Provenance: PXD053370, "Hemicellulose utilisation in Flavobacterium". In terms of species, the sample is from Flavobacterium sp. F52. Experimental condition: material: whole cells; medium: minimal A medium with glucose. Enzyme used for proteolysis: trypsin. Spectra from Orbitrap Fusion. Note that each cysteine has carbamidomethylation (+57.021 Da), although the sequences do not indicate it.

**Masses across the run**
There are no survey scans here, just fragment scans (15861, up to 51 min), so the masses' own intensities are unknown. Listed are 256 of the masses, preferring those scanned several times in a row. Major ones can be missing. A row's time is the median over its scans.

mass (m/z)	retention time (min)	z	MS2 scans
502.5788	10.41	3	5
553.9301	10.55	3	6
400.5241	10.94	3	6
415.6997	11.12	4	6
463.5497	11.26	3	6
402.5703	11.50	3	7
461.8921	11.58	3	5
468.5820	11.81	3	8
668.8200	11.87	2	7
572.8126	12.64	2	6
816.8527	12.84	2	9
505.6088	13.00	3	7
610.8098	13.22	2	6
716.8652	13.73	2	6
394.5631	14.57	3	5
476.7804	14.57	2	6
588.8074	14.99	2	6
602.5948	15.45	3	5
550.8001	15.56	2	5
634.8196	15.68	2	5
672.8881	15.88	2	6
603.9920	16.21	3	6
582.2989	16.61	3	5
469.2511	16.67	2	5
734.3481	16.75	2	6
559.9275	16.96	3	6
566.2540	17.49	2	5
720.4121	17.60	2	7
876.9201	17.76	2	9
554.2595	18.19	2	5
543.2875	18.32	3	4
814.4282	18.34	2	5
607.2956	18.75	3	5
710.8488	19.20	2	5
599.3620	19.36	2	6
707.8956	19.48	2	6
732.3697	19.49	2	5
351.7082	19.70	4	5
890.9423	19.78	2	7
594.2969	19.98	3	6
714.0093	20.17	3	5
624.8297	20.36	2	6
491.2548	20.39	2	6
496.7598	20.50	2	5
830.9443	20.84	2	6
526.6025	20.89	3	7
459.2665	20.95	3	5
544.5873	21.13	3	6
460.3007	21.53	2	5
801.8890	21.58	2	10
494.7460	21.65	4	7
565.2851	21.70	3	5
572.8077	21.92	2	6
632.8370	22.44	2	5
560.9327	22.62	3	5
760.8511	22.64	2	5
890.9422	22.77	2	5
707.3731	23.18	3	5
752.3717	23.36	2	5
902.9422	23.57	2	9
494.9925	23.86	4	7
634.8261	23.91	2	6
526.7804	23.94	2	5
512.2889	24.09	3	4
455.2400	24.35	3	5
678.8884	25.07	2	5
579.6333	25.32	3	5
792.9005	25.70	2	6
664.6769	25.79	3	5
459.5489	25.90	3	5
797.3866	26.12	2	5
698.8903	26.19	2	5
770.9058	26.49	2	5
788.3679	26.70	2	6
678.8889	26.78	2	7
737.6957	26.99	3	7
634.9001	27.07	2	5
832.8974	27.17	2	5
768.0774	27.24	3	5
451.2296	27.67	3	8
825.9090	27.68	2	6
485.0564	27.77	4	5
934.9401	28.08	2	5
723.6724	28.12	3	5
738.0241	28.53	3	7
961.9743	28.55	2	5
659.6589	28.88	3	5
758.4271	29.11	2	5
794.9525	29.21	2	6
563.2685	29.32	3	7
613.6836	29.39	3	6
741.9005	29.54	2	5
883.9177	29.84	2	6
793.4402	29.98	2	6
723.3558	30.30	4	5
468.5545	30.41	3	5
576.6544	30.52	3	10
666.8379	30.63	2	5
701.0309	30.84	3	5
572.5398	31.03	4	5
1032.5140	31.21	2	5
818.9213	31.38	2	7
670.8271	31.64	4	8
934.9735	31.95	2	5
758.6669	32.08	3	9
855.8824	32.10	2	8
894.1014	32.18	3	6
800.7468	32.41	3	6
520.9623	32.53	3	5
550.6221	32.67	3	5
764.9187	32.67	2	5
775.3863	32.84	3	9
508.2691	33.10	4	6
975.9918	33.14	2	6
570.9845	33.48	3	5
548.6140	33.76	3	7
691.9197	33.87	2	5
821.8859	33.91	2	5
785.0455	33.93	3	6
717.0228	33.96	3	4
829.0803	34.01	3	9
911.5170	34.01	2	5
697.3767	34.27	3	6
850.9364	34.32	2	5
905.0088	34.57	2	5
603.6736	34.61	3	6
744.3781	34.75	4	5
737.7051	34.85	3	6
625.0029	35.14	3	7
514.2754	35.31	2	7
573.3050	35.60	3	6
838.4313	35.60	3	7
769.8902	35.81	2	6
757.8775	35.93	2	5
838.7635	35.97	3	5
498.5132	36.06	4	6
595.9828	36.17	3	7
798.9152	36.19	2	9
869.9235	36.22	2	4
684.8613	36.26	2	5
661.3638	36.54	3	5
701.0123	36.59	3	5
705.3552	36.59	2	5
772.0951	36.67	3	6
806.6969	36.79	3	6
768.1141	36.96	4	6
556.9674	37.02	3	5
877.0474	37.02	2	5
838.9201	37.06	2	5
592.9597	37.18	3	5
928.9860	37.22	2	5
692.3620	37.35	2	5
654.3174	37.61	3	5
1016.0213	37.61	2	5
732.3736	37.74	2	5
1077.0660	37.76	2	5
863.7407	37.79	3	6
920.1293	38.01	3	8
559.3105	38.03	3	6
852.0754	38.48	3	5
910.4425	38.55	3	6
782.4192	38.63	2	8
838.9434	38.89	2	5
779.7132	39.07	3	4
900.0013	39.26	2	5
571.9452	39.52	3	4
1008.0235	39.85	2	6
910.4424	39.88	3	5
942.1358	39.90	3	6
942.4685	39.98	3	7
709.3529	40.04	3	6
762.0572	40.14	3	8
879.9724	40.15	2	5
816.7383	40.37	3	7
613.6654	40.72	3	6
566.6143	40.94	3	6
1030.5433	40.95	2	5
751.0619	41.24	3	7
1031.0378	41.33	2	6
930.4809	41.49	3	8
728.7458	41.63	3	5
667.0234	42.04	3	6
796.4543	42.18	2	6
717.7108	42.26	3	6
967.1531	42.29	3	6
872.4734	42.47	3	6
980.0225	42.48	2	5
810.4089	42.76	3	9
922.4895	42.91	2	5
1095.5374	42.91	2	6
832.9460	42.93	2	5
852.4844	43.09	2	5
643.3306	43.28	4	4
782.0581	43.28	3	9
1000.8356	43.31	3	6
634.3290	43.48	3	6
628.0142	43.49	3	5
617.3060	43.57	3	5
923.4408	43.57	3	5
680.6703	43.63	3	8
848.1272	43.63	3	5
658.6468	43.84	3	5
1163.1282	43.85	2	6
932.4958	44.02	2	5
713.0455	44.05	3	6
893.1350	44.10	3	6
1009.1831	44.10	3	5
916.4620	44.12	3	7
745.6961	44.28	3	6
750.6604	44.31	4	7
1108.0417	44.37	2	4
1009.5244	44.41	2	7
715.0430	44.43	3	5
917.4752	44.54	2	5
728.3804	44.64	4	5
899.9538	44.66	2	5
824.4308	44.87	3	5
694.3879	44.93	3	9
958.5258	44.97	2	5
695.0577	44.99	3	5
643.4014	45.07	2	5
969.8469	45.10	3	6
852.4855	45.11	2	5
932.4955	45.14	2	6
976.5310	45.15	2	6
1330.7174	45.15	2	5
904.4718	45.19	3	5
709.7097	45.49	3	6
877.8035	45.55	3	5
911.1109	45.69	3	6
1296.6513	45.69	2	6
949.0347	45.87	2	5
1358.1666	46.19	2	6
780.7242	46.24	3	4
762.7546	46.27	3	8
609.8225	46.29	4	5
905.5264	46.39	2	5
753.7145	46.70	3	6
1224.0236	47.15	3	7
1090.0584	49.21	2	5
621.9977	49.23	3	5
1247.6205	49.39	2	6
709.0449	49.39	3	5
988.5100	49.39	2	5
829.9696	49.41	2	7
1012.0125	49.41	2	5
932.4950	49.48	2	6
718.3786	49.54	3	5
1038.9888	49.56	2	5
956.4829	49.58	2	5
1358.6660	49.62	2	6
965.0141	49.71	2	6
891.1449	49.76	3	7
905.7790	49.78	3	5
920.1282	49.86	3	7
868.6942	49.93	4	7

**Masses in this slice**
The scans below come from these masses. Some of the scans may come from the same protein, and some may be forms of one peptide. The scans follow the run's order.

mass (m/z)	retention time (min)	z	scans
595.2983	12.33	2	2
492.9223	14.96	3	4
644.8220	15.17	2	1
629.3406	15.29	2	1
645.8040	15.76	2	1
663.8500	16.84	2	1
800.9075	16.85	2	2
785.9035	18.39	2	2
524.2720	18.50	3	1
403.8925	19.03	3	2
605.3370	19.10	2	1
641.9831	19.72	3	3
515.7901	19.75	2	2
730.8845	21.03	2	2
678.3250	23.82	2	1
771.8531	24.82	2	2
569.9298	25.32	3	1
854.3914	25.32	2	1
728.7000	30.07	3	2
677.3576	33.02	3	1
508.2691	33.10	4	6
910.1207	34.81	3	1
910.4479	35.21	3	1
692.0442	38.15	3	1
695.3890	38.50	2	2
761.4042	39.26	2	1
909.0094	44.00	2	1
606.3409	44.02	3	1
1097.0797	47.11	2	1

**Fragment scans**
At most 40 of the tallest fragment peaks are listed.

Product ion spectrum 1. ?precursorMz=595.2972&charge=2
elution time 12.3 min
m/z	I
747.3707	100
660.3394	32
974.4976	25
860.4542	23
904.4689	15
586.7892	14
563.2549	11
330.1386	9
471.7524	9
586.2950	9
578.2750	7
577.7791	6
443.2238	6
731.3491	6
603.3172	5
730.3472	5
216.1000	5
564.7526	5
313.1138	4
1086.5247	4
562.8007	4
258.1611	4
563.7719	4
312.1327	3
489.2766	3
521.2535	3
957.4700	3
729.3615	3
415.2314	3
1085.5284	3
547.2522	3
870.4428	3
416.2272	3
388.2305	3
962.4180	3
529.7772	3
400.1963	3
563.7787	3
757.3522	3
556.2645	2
Annotated peaks: 388.2305 (y3 +VNR), 489.2766 (y4 +T), 603.3172 (y5 +N), 660.3394 (y6 +G), 747.3707 (y7 +S), 860.4542 (y8 +I), 974.4976 (y9 +N), 216.1000 (b2 +NT), 330.1386 (b3 +N), 443.2238 (b4 +I), 729.3615 (y7-H2O), 730.3472 (y7-NH3), 957.4700 (y9-NH3), 312.1327 (b3-H2O), 313.1138 (b3-NH3), 415.2314 (a4), 586.2950 (p-H2O^2+), 586.7892 (p-NH3^2+)
Sequence: NTNISGNTVNR
Certainty: secure, 99%
From: Uncharacterized protein (BB050_00437, A0AAC9GGU8, Flavobacterium anhuiense)

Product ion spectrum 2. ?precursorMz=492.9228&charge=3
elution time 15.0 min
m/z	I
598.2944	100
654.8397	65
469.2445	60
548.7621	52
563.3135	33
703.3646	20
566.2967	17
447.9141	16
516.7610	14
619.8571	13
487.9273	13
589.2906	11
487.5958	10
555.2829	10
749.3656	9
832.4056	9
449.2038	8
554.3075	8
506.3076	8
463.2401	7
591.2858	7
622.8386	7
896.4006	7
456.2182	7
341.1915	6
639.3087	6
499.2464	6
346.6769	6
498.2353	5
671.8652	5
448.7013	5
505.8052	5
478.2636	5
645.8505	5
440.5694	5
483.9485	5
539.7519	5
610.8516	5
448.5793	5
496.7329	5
Annotated peaks: 341.1915 (y3 +HGK), 456.2182 (y4 +D), 555.2829 (y5 +V), 346.6769 (y6^2+ +H), 749.3656 (y7 +G), 896.4006 (y8 +M(ox)), 448.7013 (y8^2+), 498.2353 (y9^2+ +V), 548.7621 (y10^2+ +T), 598.2944 (y11^2+ +V), 654.8397 (y12^2+ +I), 703.3646 (y13^2+ +P), 469.2445 (y13^3+), 832.4056 (y8-CH4SO), 516.7610 (y10-CH4SO^2+), 539.7519 (y10-H2O^2+), 566.2967 (y11-CH4SO^2+), 589.2906 (y11-H2O^2+), 622.8386 (y12-CH4SO^2+)
Sequence: APIVTVM(ox)GHVDHGK
Certainty: secure, 99%
From: Translation initiation factor IF-2 (infB, A0A444VUC0, Flavobacterium anhuiense)

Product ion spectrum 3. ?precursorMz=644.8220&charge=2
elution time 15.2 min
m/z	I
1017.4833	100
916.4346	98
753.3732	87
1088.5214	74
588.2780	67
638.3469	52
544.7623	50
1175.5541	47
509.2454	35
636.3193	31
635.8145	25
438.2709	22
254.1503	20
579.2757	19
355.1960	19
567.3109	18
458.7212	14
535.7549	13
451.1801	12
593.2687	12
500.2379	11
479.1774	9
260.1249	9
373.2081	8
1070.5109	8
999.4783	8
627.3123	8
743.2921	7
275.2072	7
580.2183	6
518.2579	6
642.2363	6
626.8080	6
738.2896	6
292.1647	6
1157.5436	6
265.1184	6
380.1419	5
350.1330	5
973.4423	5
Annotated peaks: 753.3732 (y6), 916.4346 (y7 +Y), 458.7212 (y7^2+), 1017.4833 (y8 +T), 509.2454 (y8^2+), 1088.5214 (y9 +A), 544.7623 (y9^2+), 1175.5541 (y10 +S), 588.2780 (y10^2+), 373.2081 (b4), 999.4783 (y8-H2O), 500.2379 (y8-H2O^2+), 1070.5109 (y9-H2O), 535.7549 (y9-H2O^2+), 1157.5436 (y10-H2O), 579.2757 (y10-H2O^2+), 254.1503 (b3-H2O), 355.1960 (b4-H2O), 518.2579 (b5-H2O), 635.8145 (p-H2O^2+), 260.1249 (internal SAT), 265.1184 (internal TY), 636.3193 (p-H2O^2+ isotope)
Sequence: LSATYFDEKSK
Certainty: secure, 98%

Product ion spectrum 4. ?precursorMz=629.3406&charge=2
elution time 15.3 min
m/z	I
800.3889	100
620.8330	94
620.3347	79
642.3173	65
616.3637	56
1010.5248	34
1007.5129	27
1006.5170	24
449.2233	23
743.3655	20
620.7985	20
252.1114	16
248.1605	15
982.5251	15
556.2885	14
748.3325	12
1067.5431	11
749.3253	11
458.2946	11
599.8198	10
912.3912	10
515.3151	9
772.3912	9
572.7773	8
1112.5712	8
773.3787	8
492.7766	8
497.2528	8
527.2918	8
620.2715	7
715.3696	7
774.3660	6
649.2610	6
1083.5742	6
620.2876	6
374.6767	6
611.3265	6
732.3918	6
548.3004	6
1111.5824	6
Annotated peaks: 248.1605 (y2 +TK), 458.2946 (y4 +PL), 515.3151 (y5 +G), 616.3637 (y6 +T), 527.2918 (b4), 642.3173 (b5 +D), 743.3655 (b6 +T), 800.3889 (b7 +G), 449.2233 (b8^2+ +P), 1010.5248 (b9 +L), 1111.5824 (b10 +T), 556.2885 (b10^2+), 497.2528 (b9-NH3^2+), 715.3696 (a6), 772.3912 (a7), 982.5251 (a9), 1083.5742 (a10), 620.3347 (p-H2O^2+), 620.8330 (p-NH3^2+)
Sequence: QRIEDTGPLTK
Certainty: secure, 99%

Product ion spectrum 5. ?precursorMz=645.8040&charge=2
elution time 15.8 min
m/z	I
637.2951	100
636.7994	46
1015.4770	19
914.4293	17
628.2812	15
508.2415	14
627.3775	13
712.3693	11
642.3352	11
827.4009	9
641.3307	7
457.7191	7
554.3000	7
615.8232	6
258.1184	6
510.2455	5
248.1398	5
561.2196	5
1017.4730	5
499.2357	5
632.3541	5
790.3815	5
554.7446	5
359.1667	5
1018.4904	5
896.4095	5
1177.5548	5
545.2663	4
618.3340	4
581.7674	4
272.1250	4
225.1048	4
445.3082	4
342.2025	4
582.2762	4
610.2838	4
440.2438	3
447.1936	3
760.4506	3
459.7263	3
Annotated peaks: 554.3000 (y4), 641.3307 (y5 +S), 712.3693 (y6 +A), 827.4009 (y7 +D), 914.4293 (y8 +S), 457.7191 (y8^2+), 1015.4770 (y9 +T), 508.2415 (y9^2+), 581.7674 (y10^2+ +F), 896.4095 (y8-H2O), 499.2357 (y9-H2O^2+), 359.1667 (b3-H2O), 447.1936 (b4-NH3), 561.2196 (b5-H2O), 248.1398 (a2), 636.7994 (p-H2O^2+), 637.2951 (p-NH3^2+)
Sequence: QFTSDASHELR
Certainty: secure, 99%
From: histidine kinase (NU08_2215, A0A444VYI0, Flavobacterium anhuiense)

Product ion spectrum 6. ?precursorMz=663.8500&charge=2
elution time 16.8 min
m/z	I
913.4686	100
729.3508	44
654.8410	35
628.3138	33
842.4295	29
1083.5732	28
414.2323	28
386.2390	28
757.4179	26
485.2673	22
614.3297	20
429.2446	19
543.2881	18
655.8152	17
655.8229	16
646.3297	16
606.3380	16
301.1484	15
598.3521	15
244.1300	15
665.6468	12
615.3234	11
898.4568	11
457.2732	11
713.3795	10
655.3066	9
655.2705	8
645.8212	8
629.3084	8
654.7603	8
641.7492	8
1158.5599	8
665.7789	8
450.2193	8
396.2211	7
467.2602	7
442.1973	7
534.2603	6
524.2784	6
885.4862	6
Annotated peaks: 429.2446 (y4), 543.2881 (y5 +N), 614.3297 (y6 +A), 729.3508 (y7 +D), 842.4295 (y8 +I), 913.4686 (y9 +A), 1083.5732 (y11 +GI), 606.3380 (y12^2+ +K), 244.1300 (b2 +DK), 301.1484 (b3 +G), 414.2323 (b4 +I), 485.2673 (b5 +A), 598.3521 (b6 +I), 713.3795 (b7 +D), 898.4568 (b9 +AN), 396.2211 (b4-H2O), 467.2602 (b5-H2O), 386.2390 (a4), 457.2732 (a5), 654.8410 (p-H2O^2+)
Sequence: DKGIAIDANPNAK
Certainty: secure, 99%
From: Translation initiation factor IF-2 (infB, A0A444VUC0, Flavobacterium anhuiense)

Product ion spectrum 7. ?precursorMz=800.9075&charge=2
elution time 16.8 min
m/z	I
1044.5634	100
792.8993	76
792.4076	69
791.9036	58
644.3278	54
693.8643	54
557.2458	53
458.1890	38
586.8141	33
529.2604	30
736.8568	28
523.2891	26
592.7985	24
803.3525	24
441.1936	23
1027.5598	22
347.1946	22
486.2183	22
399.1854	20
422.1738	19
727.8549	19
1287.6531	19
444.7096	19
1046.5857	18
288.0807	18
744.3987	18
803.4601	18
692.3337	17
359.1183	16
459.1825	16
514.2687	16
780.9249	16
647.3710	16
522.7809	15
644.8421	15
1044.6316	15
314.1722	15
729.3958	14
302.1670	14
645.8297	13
Annotated peaks: 647.3710 (y6), 1044.5634 (y10), 522.7809 (y10^2+), 586.8141 (y12^2+ +GA), 1287.6531 (y13 +D), 644.3278 (y13^2+), 693.8643 (y14^2+ +V), 314.1722 (b3 +DVV), 486.2183 (b5 +DG), 557.2458 (b6 +A), 727.8549 (b15^2+), 514.2687 (y10-NH3^2+), 529.2604 (a6), 791.9036 (p-H2O^2+), 792.4076 (p-NH3^2+)
Sequence: DVVDGAPSNVKEGVSK
Certainty: probable, 90%
From: Large ribosomal subunit protein bL12 (rplL, A0A1G5K7D0, Flavobacterium anhuiense)

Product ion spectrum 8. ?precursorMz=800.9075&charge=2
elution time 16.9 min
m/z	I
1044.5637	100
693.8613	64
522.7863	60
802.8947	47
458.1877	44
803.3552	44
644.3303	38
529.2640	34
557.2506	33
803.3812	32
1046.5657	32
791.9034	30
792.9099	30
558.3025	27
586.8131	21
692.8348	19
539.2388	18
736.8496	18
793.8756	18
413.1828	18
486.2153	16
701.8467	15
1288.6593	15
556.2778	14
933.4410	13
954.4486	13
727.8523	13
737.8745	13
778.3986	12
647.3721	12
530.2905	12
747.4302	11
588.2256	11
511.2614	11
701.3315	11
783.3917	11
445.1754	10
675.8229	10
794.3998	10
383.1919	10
Same precursor as scan 7 and at about the same time. Recurring here: that scan's b6, b15^2+, y6, y10, y10^2+, y12^2+, y13^2+ and y14^2+.
Annotated peaks: 647.3721 (y6), 1044.5637 (y10), 522.7863 (y10^2+), 558.3025 (y11^2+ +A), 586.8131 (y12^2+ +G), 644.3303 (y13^2+ +D), 693.8613 (y14^2+ +V), 486.2153 (b5), 557.2506 (b6 +A), 954.4486 (b10), 727.8523 (b15^2+), 539.2388 (b6-H2O), 675.8229 (b14-NH3^2+), 791.9034 (p-H2O^2+)
Sequence: DVVDGAPSNVKEGVSK
Certainty: probable, 90%
From: Large ribosomal subunit protein bL12 (rplL, A0A1G5K7D0, Flavobacterium anhuiense)

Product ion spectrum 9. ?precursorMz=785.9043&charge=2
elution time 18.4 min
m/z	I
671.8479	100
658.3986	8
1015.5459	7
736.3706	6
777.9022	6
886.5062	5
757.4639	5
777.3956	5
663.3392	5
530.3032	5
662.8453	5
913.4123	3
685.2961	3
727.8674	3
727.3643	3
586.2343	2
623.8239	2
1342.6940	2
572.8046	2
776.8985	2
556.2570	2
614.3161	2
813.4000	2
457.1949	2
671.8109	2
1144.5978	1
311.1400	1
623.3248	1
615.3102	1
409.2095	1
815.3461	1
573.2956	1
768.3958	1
Annotated peaks: 530.3032 (y4), 658.3986 (y5 +K), 757.4639 (y6 +V), 886.5062 (y7 +E), 1015.5459 (y8 +E), 1144.5978 (y9 +E), 572.8046 (y9^2+), 623.3248 (y10^2+ +T), 1342.6940 (y11 +P), 671.8479 (y11^2+), 736.3706 (y12^2+ +E), 556.2570 (b5), 685.2961 (b6 +E), 913.4123 (b8 +EV), 614.3161 (y10-H2O^2+), 662.8453 (y11-H2O^2+), 663.3392 (y11-NH3^2+), 727.3643 (y12-H2O^2+), 727.8674 (y12-NH3^2+), 409.2095 (b4-H2O), 776.8985 (p-H2O^2+), 777.3956 (p-NH3^2+), 457.1949 (internal EPTE), 586.2343 (internal PTEEE), 777.9022 (p-NH3^2+ isotope)
Sequence: VEPTEEEVKNQIR
Certainty: secure, 99%
From: Translation initiation factor IF-2 (infB, A0A444VUC0, Flavobacterium anhuiense)

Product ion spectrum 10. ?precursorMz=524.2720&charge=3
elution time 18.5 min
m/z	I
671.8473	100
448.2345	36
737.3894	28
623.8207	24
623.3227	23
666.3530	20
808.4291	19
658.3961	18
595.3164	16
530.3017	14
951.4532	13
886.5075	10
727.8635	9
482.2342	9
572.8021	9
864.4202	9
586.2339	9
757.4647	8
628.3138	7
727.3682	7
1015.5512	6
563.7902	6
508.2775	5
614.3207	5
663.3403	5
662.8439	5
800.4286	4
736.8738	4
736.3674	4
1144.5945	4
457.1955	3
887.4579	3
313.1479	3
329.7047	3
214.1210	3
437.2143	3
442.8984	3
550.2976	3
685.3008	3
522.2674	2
The same neutral mass as scan 9, at another charge and at about the same time. Recurring here: scan 9's y6, y7, y8, y9, y9^2+, y10^2+, y11^2+ and y12^2+.
Annotated peaks: 530.3017 (y4), 658.3961 (y5 +K), 329.7047 (y5^2+), 757.4647 (y6 +V), 886.5075 (y7 +E), 1015.5512 (y8 +E), 508.2775 (y8^2+), 1144.5945 (y9 +E), 572.8021 (y9^2+), 623.3227 (y10^2+ +T), 671.8473 (y11^2+ +P), 448.2345 (y11^3+), 736.3674 (y12^2+ +E), 685.3008 (b6), 563.7902 (y9-H2O^2+), 614.3207 (y10-H2O^2+), 662.8439 (y11-H2O^2+), 663.3403 (y11-NH3^2+), 727.3682 (y12-H2O^2+), 727.8635 (y12-NH3^2+), 586.2339 (internal PTEEE), 623.8207 (y10^2+ isotope), 736.8738 (y12^2+ isotope)
Sequence: VEPTEEEVKNQIR
Certainty: secure, 99%
From: Translation initiation factor IF-2 (infB, A0A444VUC0, Flavobacterium anhuiense)

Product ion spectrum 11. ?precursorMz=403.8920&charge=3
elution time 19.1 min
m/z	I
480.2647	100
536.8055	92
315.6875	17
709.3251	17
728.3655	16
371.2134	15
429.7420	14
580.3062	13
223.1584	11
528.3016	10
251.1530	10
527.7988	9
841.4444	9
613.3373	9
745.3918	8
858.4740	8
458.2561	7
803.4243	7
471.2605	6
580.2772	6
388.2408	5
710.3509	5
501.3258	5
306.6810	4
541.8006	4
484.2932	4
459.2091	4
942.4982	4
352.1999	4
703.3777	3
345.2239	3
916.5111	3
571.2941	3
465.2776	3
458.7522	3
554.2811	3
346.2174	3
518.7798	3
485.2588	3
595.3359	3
Annotated peaks: 388.2408 (y3 +GRR), 501.3258 (y4 +I), 315.6875 (y5^2+ +E), 745.3918 (y6 +D), 858.4740 (y7 +L), 429.7420 (y7^2+), 480.2647 (y8^2+ +T), 536.8055 (y9^2+ +I), 251.1530 (b2 +HI), 352.1999 (b3 +T), 465.2776 (b4 +L), 580.3062 (b5 +D), 371.2134 (y3-NH3), 484.2932 (y4-NH3), 613.3373 (y5-NH3), 306.6810 (y5-H2O^2+), 728.3655 (y6-NH3), 841.4444 (y7-NH3), 942.4982 (y8-NH3), 471.2605 (y8-H2O^2+), 527.7988 (y9-H2O^2+), 528.3016 (y9-NH3^2+), 223.1584 (a2), 459.2091 (internal TLDE)
Sequence: HITLDEIGRR
Certainty: secure, 99%
From: Translation initiation factor IF-2 (infB, A0A444VUC0, Flavobacterium anhuiense)

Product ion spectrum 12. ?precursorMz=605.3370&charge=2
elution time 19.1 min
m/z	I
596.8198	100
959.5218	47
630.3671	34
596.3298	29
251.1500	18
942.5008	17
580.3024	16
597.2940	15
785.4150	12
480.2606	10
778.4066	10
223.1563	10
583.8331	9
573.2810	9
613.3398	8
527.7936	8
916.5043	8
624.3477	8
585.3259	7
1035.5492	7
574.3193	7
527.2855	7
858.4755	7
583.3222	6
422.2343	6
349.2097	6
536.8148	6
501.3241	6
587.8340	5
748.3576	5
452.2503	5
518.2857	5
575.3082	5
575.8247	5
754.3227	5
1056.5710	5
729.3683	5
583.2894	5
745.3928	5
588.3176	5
The same neutral mass as scan 11, at another charge and at about the same time. Recurring here: scan 11's b2, b5, y4, y6, y7, y8^2+ and y9^2+.
Annotated peaks: 501.3241 (y4), 630.3671 (y5 +E), 745.3928 (y6 +D), 858.4755 (y7 +L), 959.5218 (y8 +T), 480.2606 (y8^2+), 536.8148 (y9^2+ +I), 251.1500 (b2 +HI), 580.3024 (b5 +TLD), 1035.5492 (b9), 518.2857 (b9^2+), 613.3398 (y5-NH3), 942.5008 (y8-NH3), 223.1563 (a2), 596.3298 (p-H2O^2+), 596.8198 (p-NH3^2+)
Sequence: HITLDEIGRR
Certainty: secure, 99%
From: Translation initiation factor IF-2 (infB, A0A444VUC0, Flavobacterium anhuiense)

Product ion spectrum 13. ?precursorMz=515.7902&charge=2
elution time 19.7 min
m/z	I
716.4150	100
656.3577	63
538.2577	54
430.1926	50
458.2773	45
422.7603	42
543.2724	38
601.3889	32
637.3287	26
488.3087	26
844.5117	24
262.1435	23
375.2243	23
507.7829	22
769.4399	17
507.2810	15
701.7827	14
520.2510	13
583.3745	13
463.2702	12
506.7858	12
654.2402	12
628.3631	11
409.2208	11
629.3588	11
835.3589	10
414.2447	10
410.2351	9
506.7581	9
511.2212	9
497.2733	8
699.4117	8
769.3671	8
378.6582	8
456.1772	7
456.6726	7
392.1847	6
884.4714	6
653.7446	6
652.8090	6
Annotated peaks: 262.1435 (y2 +DK), 375.2243 (y3 +I), 488.3087 (y4 +I), 601.3889 (y5 +I), 716.4150 (y6 +D), 844.5117 (y7 +K), 422.7603 (y7^2+), 458.2773 (y8^2+ +A), 430.1926 (b4), 543.2724 (b5 +I), 656.3577 (b6 +I), 769.4399 (b7 +I), 884.4714 (b8 +D), 583.3745 (y5-H2O), 414.2447 (y7-NH3^2+), 628.3631 (a6), 506.7858 (p-H2O^2+), 507.2810 (p-NH3^2+)
Sequence: DAKDIIIDK
Certainty: secure, 99%
From: Methionine--tRNA ligase (metG, A0AAC9CZI2, Flavobacterium anhuiense)

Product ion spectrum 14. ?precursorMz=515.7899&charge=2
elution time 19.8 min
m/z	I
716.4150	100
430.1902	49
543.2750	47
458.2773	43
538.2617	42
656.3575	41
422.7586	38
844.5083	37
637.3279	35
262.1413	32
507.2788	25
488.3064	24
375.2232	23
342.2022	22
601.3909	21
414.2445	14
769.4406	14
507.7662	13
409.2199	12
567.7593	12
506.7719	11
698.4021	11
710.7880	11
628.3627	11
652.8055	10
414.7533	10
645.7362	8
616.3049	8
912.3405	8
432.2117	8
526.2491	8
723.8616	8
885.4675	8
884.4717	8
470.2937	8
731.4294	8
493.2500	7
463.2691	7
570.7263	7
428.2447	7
Same precursor as scan 13 and at about the same time. Shared peaks include scan 13's y2, y3, y4, y5, y6, y7, y7^2+ and y8^2+.
Annotated peaks: 262.1413 (y2 +DK), 375.2232 (y3 +I), 488.3064 (y4 +I), 601.3909 (y5 +I), 716.4150 (y6 +D), 844.5083 (y7 +K), 422.7586 (y7^2+), 458.2773 (y8^2+ +A), 430.1902 (b4), 543.2750 (b5 +I), 656.3575 (b6 +I), 769.4406 (b7 +I), 884.4717 (b8 +D), 470.2937 (y4-H2O), 698.4021 (y6-H2O), 414.2445 (y7-NH3^2+), 526.2491 (b5-NH3), 628.3627 (a6), 507.2788 (p-NH3^2+), 342.2022 (internal DII), 885.4675 (b8 isotope)
Sequence: DAKDIIIDK
Certainty: secure, 99%
From: Methionine--tRNA ligase (metG, A0AAC9CZI2, Flavobacterium anhuiense)

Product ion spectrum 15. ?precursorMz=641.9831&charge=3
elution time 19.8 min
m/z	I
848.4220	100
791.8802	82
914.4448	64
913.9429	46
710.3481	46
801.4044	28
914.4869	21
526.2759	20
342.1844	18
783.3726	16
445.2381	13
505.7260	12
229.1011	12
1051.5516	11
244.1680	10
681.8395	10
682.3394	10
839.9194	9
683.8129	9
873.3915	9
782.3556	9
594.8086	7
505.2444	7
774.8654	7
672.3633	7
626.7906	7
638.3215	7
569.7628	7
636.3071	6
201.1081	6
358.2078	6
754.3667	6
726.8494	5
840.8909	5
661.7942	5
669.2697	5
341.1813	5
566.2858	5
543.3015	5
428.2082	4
Annotated peaks: nothing assigned
Sequence: unidentified

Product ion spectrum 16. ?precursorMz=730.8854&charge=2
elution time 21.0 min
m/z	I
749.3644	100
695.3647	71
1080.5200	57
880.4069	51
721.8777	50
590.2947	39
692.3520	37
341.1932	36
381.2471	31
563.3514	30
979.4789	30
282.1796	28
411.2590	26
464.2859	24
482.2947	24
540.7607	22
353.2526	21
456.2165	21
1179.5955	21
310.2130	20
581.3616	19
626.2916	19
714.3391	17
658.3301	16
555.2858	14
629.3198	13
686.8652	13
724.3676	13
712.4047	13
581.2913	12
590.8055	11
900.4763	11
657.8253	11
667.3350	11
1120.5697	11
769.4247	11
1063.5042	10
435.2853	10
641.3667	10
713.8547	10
Compared with scan 2, this peptide measures about 15.99 Da lighter. Recurring here: scan 2's y3, y4, y5 and y7. Moved by the same mass, divided by the ion's charge: scan 2's y8 to 880.4069, y10^2+ to 540.7607, y11^2+ to 590.2947, y13^2+ to 695.3647.
Annotated peaks: 341.1932 (y3 +HGK), 456.2165 (y4 +D), 555.2858 (y5 +V), 692.3520 (y6 +H), 749.3644 (y7 +G), 880.4069 (y8 +M), 979.4789 (y9 +V), 1080.5200 (y10 +T), 540.7607 (y10^2+), 1179.5955 (y11 +V), 590.2947 (y11^2+), 695.3647 (y13^2+ +PI), 282.1796 (b3 +API), 381.2471 (b4 +V), 482.2947 (b5 +T), 581.3616 (b6 +V), 712.4047 (b7 +M), 769.4247 (b8 +G), 1120.5697 (b11 +HVD), 629.3198 (b12^2+ +H), 657.8253 (b13^2+ +G), 1063.5042 (y10-NH3), 581.2913 (y11-H2O^2+), 464.2859 (b5-H2O), 563.3514 (b6-H2O), 353.2526 (a4), 721.8777 (p-H2O^2+), 310.2130 (internal PIV), 411.2590 (internal PIVT), 641.3667 (internal PIVTVM), 658.3301 (b13^2+ isotope)
Sequence: APIVTVMGHVDHGK
Certainty: secure, 99%
From: Translation initiation factor IF-2 (infB, A0A444VUC0, Flavobacterium anhuiense)

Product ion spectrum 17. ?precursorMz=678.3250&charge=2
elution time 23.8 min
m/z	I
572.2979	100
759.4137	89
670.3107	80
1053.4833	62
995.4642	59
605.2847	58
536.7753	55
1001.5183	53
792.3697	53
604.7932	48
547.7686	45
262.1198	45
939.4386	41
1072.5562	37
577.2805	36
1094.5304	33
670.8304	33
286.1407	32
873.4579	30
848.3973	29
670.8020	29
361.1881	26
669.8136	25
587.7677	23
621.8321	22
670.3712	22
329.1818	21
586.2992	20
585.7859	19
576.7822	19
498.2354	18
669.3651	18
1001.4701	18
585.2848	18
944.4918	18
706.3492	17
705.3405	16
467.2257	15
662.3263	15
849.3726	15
Annotated peaks: 848.3973 (y7), 995.4642 (y8 +F), 498.2354 (y8^2+), 1094.5304 (y9 +V), 547.7686 (y9^2+), 604.7932 (y10^2+ +N), 262.1198 (b2 +FN), 361.1881 (b3 +V), 605.2847 (b10^2+), 329.1818 (y3-H2O), 669.8136 (p-NH3^2+)
Sequence: FNVFEDEKEAK
Certainty: secure, 99%
From: Translation initiation factor IF-2 (infB, A0A444VUC0, Flavobacterium anhuiense)

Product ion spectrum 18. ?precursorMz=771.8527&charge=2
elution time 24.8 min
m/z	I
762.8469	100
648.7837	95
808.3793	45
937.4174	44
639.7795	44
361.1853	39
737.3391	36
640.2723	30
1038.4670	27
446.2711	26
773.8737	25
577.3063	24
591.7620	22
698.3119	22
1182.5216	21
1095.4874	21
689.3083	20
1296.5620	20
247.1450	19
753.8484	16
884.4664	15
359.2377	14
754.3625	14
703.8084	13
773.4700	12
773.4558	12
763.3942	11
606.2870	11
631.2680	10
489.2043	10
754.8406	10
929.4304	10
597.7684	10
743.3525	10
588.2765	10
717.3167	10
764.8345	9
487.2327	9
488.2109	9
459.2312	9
Annotated peaks: 359.2377 (y3 +AIR), 446.2711 (y4 +S), 577.3063 (y5 +M), 737.3391 (y6 +C), 808.3793 (y7 +A), 937.4174 (y8 +E), 1038.4670 (y9 +T), 1095.4874 (y10 +G), 1182.5216 (y11 +S), 591.7620 (y11^2+), 1296.5620 (y12 +N), 648.7837 (y12^2+), 698.3119 (y13^2+ +V), 247.1450 (b2 +FV), 361.1853 (b3 +N), 606.2870 (b6 +SGT), 639.7795 (y12-H2O^2+), 640.2723 (y12-NH3^2+), 689.3083 (y13-H2O^2+), 487.2327 (b5-H2O), 488.2109 (b5-NH3), 588.2765 (b6-H2O), 717.3167 (b7-H2O), 762.8469 (p-H2O^2+)
Sequence: FVNSGTEACMSAIR
Certainty: secure, 99%
From: Glutamate-1-semialdehyde 2,1-aminomutase (hemL, A0AAC9CZE2, Flavobacterium anhuiense)

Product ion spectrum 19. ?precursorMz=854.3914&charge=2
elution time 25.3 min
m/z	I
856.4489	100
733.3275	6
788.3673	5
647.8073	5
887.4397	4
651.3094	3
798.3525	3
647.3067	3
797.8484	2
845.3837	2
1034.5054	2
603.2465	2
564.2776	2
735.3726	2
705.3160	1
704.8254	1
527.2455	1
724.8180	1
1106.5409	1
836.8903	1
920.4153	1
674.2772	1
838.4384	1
Annotated peaks: 564.2776 (y6), 651.3094 (y7 +S), 788.3673 (y8 +H), 887.4397 (y9 +V), 1034.5054 (y10 +F), 647.3067 (y13^2+ +GMA), 704.8254 (y14^2+ +D), 733.3275 (y15^2+ +G), 797.8484 (y16^2+ +E), 603.2465 (b6), 674.2772 (b7 +A), 920.4153 (b9 +FV), 724.8180 (y15-NH3^2+), 845.3837 (p-H2O^2+), 798.3525 (y16^2+ isotope)
Sequence: IEGDGMAFVHSGGTMAK
Certainty: secure, 99%
From: TIGR00266 family protein (SAMN02927916_1180, A0ABY0LE49, Flavobacterium anhuiense)

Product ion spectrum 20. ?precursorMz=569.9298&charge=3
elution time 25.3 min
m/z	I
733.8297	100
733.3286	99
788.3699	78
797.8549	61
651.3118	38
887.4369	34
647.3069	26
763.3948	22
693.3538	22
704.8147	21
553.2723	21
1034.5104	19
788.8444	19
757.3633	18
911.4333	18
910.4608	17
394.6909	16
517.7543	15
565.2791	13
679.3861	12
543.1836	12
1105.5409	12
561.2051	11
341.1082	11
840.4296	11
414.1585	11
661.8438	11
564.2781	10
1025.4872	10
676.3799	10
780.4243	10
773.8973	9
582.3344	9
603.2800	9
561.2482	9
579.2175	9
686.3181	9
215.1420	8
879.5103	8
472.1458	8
The same neutral mass as scan 19, at another charge and at about the same time. The peaks in common include that scan's y7, y8, y9, y10, y13^2+, y14^2+, y15^2+ and y16^2+.
Annotated peaks: 564.2781 (y6), 651.3118 (y7 +S), 788.3699 (y8 +H), 394.6909 (y8^2+), 887.4369 (y9 +V), 1034.5104 (y10 +F), 517.7543 (y10^2+), 1105.5409 (y11 +A), 553.2723 (y11^2+), 647.3069 (y13^2+ +GM), 704.8147 (y14^2+ +D), 733.3286 (y15^2+ +G), 797.8549 (y16^2+ +E), 788.8444 (y16-H2O^2+), 215.1420 (a2), 733.8297 (y15^2+ isotope)
Sequence: IEGDGMAFVHSGGTMAK
Certainty: secure, 99%
From: TIGR00266 family protein (SAMN02927916_1180, A0ABY0LE49, Flavobacterium anhuiense)

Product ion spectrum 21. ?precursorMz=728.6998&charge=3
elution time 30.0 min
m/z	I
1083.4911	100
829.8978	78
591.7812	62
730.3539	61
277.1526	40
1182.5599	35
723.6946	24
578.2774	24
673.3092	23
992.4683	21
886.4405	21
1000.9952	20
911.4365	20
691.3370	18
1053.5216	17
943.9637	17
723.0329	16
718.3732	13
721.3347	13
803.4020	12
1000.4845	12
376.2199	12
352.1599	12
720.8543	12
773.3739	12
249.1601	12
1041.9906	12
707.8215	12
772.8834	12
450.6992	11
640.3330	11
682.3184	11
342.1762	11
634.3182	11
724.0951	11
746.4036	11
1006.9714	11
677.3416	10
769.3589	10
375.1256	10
Annotated peaks: 746.4036 (y6), 886.4405 (y15^2+), 1000.4845 (y17^2+ +NN), 723.0329 (p-NH3^3+), 1000.9952 (y17^2+ isotope)
Sequence: LANNVNYNLTASYLNEKDK
Certainty: uncertain, 60%
From: TonB-dependent receptor (NU08_2474, A0A444VY30, Flavobacterium anhuiense), if the peptide is right

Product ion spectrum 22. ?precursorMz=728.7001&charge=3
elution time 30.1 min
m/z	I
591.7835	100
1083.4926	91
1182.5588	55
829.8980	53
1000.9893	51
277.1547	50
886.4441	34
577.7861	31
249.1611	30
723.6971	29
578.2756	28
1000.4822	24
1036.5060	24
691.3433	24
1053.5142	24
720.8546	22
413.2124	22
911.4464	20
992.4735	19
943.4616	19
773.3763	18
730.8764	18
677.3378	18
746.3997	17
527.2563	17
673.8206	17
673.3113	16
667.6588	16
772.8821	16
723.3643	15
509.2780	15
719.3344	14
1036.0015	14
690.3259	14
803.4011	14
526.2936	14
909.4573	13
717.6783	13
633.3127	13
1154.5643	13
Annotated peaks: 633.3127 (y5), 746.3997 (y6 +L), 909.4573 (y7 +Y), 886.4441 (y15^2+), 943.4616 (y16^2+ +N), 1000.4822 (y17^2+ +N), 1036.0015 (y18^2+ +A), 413.2124 (b4), 1000.9893 (y17^2+ isotope), 1036.5060 (y18^2+ isotope)
Sequence: LANNVNYNLTASYLNEKDK
Certainty: probable, 90%
From: TonB-dependent receptor (NU08_2474, A0A444VY30, Flavobacterium anhuiense)

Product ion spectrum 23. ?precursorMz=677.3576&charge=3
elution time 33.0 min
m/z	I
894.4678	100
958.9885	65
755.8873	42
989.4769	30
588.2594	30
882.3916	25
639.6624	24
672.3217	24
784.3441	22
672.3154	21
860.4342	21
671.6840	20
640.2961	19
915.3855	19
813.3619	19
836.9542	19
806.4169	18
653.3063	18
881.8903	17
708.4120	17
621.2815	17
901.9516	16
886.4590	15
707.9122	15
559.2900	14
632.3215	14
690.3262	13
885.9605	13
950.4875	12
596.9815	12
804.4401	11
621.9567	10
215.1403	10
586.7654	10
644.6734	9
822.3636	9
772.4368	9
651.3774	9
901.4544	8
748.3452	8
Annotated peaks: 804.4401 (y7), 651.3774 (y11^2+), 707.9122 (y12^2+ +I), 772.4368 (y13^2+ +E), 836.9542 (y14^2+ +E), 894.4678 (y15^2+ +D), 958.9885 (y16^2+ +E), 639.6624 (y16^3+), 885.9605 (y15-NH3^2+), 215.1403 (a2), 671.6840 (p-NH3^3+), 708.4120 (y12^2+ isotope), 886.4590 (y15-NH3^2+ isotope)
Sequence: IEDEEIQKQIDKLEATK
Certainty: probable, 90%
From: Methionine--tRNA ligase (metG, A0AAC9CZI2, Flavobacterium anhuiense)
Probable second peptide in the scan: LGVHMDMMKEDLNEIEK [z=3] - 632.3215 (y5), 653.3063 (b6), 784.3441 (b7), 860.4342 (y7), 915.3855 (b8), 989.4769 (y8)

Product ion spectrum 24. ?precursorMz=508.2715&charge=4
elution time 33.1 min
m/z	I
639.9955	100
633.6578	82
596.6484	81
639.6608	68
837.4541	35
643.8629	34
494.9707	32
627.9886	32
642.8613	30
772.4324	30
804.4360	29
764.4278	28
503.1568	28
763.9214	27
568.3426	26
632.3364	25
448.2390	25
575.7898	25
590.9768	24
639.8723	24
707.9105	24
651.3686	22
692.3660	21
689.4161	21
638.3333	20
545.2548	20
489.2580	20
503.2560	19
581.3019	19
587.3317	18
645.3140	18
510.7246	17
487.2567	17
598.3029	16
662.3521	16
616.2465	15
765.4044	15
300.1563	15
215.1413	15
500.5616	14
The same neutral mass as scan 23, at another charge and at about the same time. Shared peaks include that scan's y7, y11^2+, y12^2+, y13^2+ and y16^3+.
Annotated peaks: 448.2390 (y4), 689.4161 (y6 +KL), 804.4360 (y7 +D), 587.3317 (y10^2+ +KQI), 651.3686 (y11^2+ +Q), 707.9105 (y12^2+ +I), 772.4324 (y13^2+ +E), 596.6484 (y15^3+ +DE), 639.6608 (y16^3+ +E), 616.2465 (b5), 642.8613 (y11-NH3^2+), 763.9214 (y13-NH3^2+), 215.1413 (a2), 503.1568 (internal EDEE), 639.9955 (y16^3+ isotope), 764.4278 (y13-NH3^2+ isotope)
Sequence: IEDEEIQKQIDKLEATK
Certainty: secure, 99%
From: Methionine--tRNA ligase (metG, A0AAC9CZI2, Flavobacterium anhuiense)

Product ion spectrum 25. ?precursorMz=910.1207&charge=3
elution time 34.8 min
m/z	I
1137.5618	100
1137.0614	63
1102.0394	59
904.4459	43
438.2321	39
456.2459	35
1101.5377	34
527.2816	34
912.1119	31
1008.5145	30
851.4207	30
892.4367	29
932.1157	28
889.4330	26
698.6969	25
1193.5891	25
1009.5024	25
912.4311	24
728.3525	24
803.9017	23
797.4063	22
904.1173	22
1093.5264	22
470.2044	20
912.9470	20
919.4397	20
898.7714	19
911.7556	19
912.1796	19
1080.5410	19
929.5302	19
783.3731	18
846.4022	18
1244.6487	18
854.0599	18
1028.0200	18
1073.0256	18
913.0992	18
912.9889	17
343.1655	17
Annotated peaks: 851.4207 (y16^2+), 1008.5145 (y20^2+), 1073.0256 (y21^2+ +E), 1101.5377 (y22^2+ +G), 1137.0614 (y23^2+ +A), 1193.5891 (y24^2+ +I), 343.1655 (b3 +ENV), 456.2459 (b4 +I), 527.2816 (b5 +A), 1028.0200 (b21^2+), 728.3525 (y14-NH3^2+), 438.2321 (b4-H2O), 1009.5024 (b11-H2O), 919.4397 (b19-NH3^2+), 904.1173 (p-H2O^3+), 904.4459 (p-NH3^3+), 1102.0394 (y22^2+ isotope), 1137.5618 (y23^2+ isotope)
Sequence: ENVIAGESGGITQHIGAYGVTLDNGQK
Certainty: probable, 90%
From: Translation initiation factor IF-2 (infB, A0A444VUC0, Flavobacterium anhuiense)

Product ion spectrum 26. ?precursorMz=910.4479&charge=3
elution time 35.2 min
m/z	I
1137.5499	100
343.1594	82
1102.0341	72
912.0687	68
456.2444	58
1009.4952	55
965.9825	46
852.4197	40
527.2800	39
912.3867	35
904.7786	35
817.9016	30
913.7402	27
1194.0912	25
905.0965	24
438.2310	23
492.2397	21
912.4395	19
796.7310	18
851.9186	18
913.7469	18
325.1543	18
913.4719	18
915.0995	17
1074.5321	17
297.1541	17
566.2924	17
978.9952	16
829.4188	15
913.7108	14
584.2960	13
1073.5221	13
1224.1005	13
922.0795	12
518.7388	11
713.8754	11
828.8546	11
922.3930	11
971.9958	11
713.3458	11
Annotated peaks: 438.2310 (y8^2+), 851.9186 (y16^2+), 1073.5221 (y21^2+), 1102.0341 (y22^2+ +G), 1137.5499 (y23^2+ +A), 1194.0912 (y24^2+ +I), 829.4188 (y25^3+ +V), 343.1594 (b3 +ENV), 456.2444 (b4 +I), 527.2800 (b5 +A), 584.2960 (b6 +G), 713.3458 (b7 +E), 817.9016 (b17^2+), 325.1543 (b3-H2O), 566.2924 (b6-H2O), 1009.4952 (b11-H2O), 904.7786 (p-NH3^3+)
Sequence: ENVIAGESGGITQHIGAYGVTLDN(deam)GQK
Certainty: outside chance, 25%
Not ruled out: ENVIAGESGGITQ(deam)HIGAYGVTLDNGQK, outside chance, 10%
The doubt is over which residue is modified.
From: Translation initiation factor IF-2 (infB, A0A444VUC0, Flavobacterium anhuiense), if the peptide is right

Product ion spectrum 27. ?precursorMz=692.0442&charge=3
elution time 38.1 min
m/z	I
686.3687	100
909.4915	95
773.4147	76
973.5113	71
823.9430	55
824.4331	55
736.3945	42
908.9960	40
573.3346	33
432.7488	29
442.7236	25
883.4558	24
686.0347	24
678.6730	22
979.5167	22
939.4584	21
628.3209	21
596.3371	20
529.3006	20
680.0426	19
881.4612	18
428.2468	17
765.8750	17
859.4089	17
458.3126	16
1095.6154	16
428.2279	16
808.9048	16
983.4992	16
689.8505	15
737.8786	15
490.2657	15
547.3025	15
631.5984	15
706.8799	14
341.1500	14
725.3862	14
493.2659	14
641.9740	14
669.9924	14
Annotated peaks: 458.3126 (y4), 573.3346 (y5 +D), 736.3945 (y6 +Y), 432.7488 (y7^2+ +K), 979.5167 (y8 +D), 490.2657 (y8^2+), 596.3371 (y10^2+ +VI), 773.4147 (y13^2+ +PQE), 823.9430 (y14^2+ +T), 908.9960 (y16^2+ +GI), 973.5113 (y17^2+ +E), 428.2468 (b4), 529.3006 (b5 +T), 883.4558 (b8 +PQE), 1095.6154 (b10 +VI), 808.9048 (b14^2+), 686.0347 (p-H2O^3+), 686.3687 (p-NH3^3+)
Sequence: KEGITPQEVIDKYDGIIR
Certainty: secure, 99%
From: Methionine--tRNA ligase (metG, A0AAC9CZI2, Flavobacterium anhuiense)

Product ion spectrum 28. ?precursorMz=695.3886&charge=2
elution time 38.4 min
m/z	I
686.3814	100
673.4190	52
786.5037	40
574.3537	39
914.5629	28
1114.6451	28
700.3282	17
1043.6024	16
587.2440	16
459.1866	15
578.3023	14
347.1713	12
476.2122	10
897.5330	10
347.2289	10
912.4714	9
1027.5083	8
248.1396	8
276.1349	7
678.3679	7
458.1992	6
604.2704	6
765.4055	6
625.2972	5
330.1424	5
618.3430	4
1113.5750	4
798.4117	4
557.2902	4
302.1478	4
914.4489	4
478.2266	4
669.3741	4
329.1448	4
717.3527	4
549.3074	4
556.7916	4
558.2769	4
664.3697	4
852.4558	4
Annotated peaks: 347.2289 (y3 +TVK), 574.3537 (y5 +NL), 673.4190 (y6 +V), 786.5037 (y7 +L), 914.5629 (y8 +Q), 1043.6024 (y9 +E), 1114.6451 (y10 +A), 276.1349 (b2 +QF), 347.1713 (b3 +A), 476.2122 (b4 +E), 604.2704 (b5 +Q), 717.3527 (b6 +L), 897.5330 (y8-NH3), 549.3074 (y10-NH3^2+), 330.1424 (b3-NH3), 458.1992 (b4-H2O), 459.1866 (b4-NH3), 587.2440 (b5-NH3), 700.3282 (b6-NH3), 798.4117 (b7-H2O), 248.1396 (a2), 686.3814 (p-H2O^2+), 329.1448 (internal AEQ)
Sequence: QFAEQLVNLTVK
Certainty: secure, 99%
From: Large ribosomal subunit protein bL12 (rplL, A0A1G5K7D0, Flavobacterium anhuiense)
Probable second peptide in the scan: SFKDFFQLETK [z=2] - 478.2266 (b4), 618.3430 (y5), 625.2972 (b5), 1027.5083 (y8)

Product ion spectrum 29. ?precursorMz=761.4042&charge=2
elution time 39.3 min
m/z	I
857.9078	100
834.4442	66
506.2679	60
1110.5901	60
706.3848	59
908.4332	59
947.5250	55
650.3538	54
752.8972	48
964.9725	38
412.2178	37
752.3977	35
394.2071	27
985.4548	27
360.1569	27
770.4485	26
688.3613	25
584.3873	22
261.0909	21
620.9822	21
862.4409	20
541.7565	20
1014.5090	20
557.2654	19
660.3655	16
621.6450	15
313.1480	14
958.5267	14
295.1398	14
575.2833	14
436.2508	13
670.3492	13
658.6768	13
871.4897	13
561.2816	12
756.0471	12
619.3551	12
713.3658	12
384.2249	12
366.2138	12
Annotated peaks: 506.2679 (y4), 619.3551 (y5 +L), 706.3848 (y6 +S), 834.4442 (y7 +Q), 947.5250 (y8 +I), 1110.5901 (y9 +Y), 313.1480 (b4), 412.2178 (b5 +V), 575.2833 (b6 +Y), 688.3613 (b7 +I), 295.1398 (b4-H2O), 394.2071 (b5-H2O), 557.2654 (b6-H2O), 670.3492 (b7-H2O), 384.2249 (a5), 660.3655 (a7), 752.3977 (p-H2O^2+), 752.8972 (p-NH3^2+)
Sequence: GPGTVYIQSLPFSR
Certainty: secure, 99%
From: TIGR00266 family protein (SAMN02927916_1180, A0ABY0LE49, Flavobacterium anhuiense)
Probable second peptide in the scan: FYLHYNFPPFSTGEAKPLR [z=3] - 561.2816 (b4), 584.3873 (y5), 770.4485 (y7), 871.4897 (y8), 958.5267 (y9), 985.4548 (b7)

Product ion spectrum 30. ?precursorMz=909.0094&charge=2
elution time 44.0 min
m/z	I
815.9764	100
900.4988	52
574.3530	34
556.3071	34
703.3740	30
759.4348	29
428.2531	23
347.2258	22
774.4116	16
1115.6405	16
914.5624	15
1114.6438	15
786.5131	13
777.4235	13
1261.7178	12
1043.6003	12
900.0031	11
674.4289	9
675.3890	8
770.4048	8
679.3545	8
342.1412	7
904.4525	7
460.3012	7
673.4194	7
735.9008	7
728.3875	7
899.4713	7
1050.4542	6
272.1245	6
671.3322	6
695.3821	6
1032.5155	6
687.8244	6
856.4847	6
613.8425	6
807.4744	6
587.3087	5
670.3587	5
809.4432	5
Against scan 28, the neutral mass is about 427.24 Da heavier. Recurring here: that scan's y3, y5, y6, y7, y8, y9 and y10. Shifted by that mass: scan 28's b2 to 703.3740 (b6 here), b3 to 774.4116 (b7 here).
Annotated peaks: 347.2258 (y3 +TVK), 574.3530 (y5 +NL), 673.4194 (y6 +V), 786.5131 (y7 +L), 914.5624 (y8 +Q), 1043.6003 (y9 +E), 1114.6438 (y10 +A), 1261.7178 (y11 +F), 695.3821 (y12^2+ +Q), 759.4348 (y13^2+ +K), 815.9764 (y14^2+ +L), 428.2531 (b4), 556.3071 (b5 +Q), 703.3740 (b6 +F), 774.4116 (b7 +A), 679.3545 (b12^2+), 735.9008 (b13^2+ +L), 807.4744 (y14-NH3^2+), 670.3587 (b12-H2O^2+), 777.4235 (b14-H2O^2+), 900.0031 (p-H2O^2+), 900.4988 (p-NH3^2+), 1115.6405 (y10 isotope)
Sequence: ADLKQFAEQLVNLTVK
Certainty: secure, 99%
From: Large ribosomal subunit protein bL12 (rplL, A0A1G5K7D0, Flavobacterium anhuiense)

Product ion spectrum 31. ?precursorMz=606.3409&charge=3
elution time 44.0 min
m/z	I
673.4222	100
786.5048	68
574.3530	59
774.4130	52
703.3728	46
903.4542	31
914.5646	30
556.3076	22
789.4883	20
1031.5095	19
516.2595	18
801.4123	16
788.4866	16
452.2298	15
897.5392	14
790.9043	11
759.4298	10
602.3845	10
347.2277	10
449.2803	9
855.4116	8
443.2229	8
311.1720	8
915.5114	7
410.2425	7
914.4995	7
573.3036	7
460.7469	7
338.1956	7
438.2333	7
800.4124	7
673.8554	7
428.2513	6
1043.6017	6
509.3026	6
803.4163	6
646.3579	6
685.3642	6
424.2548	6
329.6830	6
Same neutral mass as scan 30, in a different charge state and at about the same time. The peaks in common include that scan's b7, y3, y5, y6, y7, y8, y9 and y13^2+.
Annotated peaks: 347.2277 (y3 +TVK), 574.3530 (y5 +NL), 673.4222 (y6 +V), 786.5048 (y7 +L), 914.5646 (y8 +Q), 1043.6017 (y9 +E), 759.4298 (y13^2+), 428.2513 (b4), 556.3076 (b5 +Q), 703.3728 (b6 +F), 774.4130 (b7 +A), 903.4542 (b8 +E), 452.2298 (b8^2+), 1031.5095 (b9 +Q), 516.2595 (b9^2+), 897.5392 (y8-NH3), 410.2425 (b4-H2O), 685.3642 (b6-H2O), 443.2229 (b8-H2O^2+)
Sequence: ADLKQFAEQLVNLTVK
Certainty: secure, 99%
From: Large ribosomal subunit protein bL12 (rplL, A0A1G5K7D0, Flavobacterium anhuiense)

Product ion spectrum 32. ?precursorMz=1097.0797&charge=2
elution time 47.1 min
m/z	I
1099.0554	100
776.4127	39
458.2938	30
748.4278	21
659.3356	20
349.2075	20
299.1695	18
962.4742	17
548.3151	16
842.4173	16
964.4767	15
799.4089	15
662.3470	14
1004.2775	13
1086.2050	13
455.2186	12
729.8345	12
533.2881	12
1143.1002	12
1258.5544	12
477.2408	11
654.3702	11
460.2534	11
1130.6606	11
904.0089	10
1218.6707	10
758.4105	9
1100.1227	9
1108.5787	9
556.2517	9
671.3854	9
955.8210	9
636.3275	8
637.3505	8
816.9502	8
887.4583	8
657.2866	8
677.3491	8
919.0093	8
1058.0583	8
Annotated peaks: 458.2938 (y4), 677.3491 (b6), 776.4127 (b7 +V), 962.4742 (b9 +GE), 659.3356 (b6-H2O)
Sequence: VTEFVTVGEIAIMMDVPITK
Certainty: probable, 90%
From: Translation initiation factor IF-2 (infB, A0A444VUC0, Flavobacterium anhuiense)

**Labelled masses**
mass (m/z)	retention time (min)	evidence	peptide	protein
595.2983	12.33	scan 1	NTNISGNTVNR	Uncharacterized protein (A0AAC9GGU8)
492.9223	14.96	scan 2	APIVTVM(ox)GHVDHGK	infB
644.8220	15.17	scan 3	LSATYFDEKSK	-
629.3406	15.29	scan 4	QRIEDTGPLTK	-
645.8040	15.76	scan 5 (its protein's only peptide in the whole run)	QFTSDASHELR	histidine kinase (A0A444VYI0) (rests on one peptide)
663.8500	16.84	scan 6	DKGIAIDANPNAK	infB
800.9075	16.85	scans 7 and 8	DVVDGAPSNVKEGVSK	rplL
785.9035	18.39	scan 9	VEPTEEEVKNQIR	infB
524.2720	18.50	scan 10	VEPTEEEVKNQIR	infB
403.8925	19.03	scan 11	HITLDEIGRR	infB
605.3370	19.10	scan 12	HITLDEIGRR	infB
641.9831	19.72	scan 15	unknown	-
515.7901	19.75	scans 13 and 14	DAKDIIIDK	metG
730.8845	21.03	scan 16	APIVTVMGHVDHGK	infB
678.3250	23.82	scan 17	FNVFEDEKEAK	infB
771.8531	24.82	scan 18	FVNSGTEACMSAIR	hemL
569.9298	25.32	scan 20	IEGDGMAFVHSGGTMAK	TIGR00266 family protein (A0ABY0LE49)
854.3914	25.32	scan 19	IEGDGMAFVHSGGTMAK	TIGR00266 family protein (A0ABY0LE49)
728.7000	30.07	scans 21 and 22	LANNVNYNLTASYLNEKDK	TonB-dependent receptor (A0A444VY30)
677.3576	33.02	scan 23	IEDEEIQKQIDKLEATK	metG
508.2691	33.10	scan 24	IEDEEIQKQIDKLEATK	metG
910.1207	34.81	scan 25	ENVIAGESGGITQHIGAYGVTLDNGQK	infB
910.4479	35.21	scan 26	ENVIAGESGGITQHIGAYGVTLDN(deam)GQK (only a guess)	infB, if the peptide is right
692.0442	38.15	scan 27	KEGITPQEVIDKYDGIIR	metG
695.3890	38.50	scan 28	QFAEQLVNLTVK	rplL
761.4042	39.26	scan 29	GPGTVYIQSLPFSR	TIGR00266 family protein (A0ABY0LE49)
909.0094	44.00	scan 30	ADLKQFAEQLVNLTVK	rplL
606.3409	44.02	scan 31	ADLKQFAEQLVNLTVK	rplL
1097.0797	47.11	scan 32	VTEFVTVGEIAIMMDVPITK	infB

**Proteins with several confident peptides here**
- Scans 2, 6, 9, 10, 11, 12, 16, 17, 25 and 32: 7 peptides of Translation initiation factor IF-2 (infB, A0A444VUC0, Flavobacterium anhuiense). These scans cover residues 29-41, 322-334, 380-399, 458-471, 481-507, 709-719 and 739-748 of its 958 residues. Scan 26 may belong here too.
- Scans 7, 8, 28, 30 and 31: 3 peptides of Large ribosomal subunit protein bL12 (rplL, A0A1G5K7D0, Flavobacterium anhuiense). These scans cover residues 2-17 and 88-103 of its 123 residues.
- Scans 13, 14, 23, 24 and 27: 3 peptides of Methionine--tRNA ligase (metG, A0AAC9CZI2, Flavobacterium anhuiense). These scans cover residues 66-83, 535-543 and 573-589 of its 711 residues.
- Scans 19, 20 and 29: 2 peptides of TIGR00266 family protein (SAMN02927916_1180, A0ABY0LE49, Flavobacterium anhuiense). These scans cover residues 152-168 and 218-231 of its 267 residues.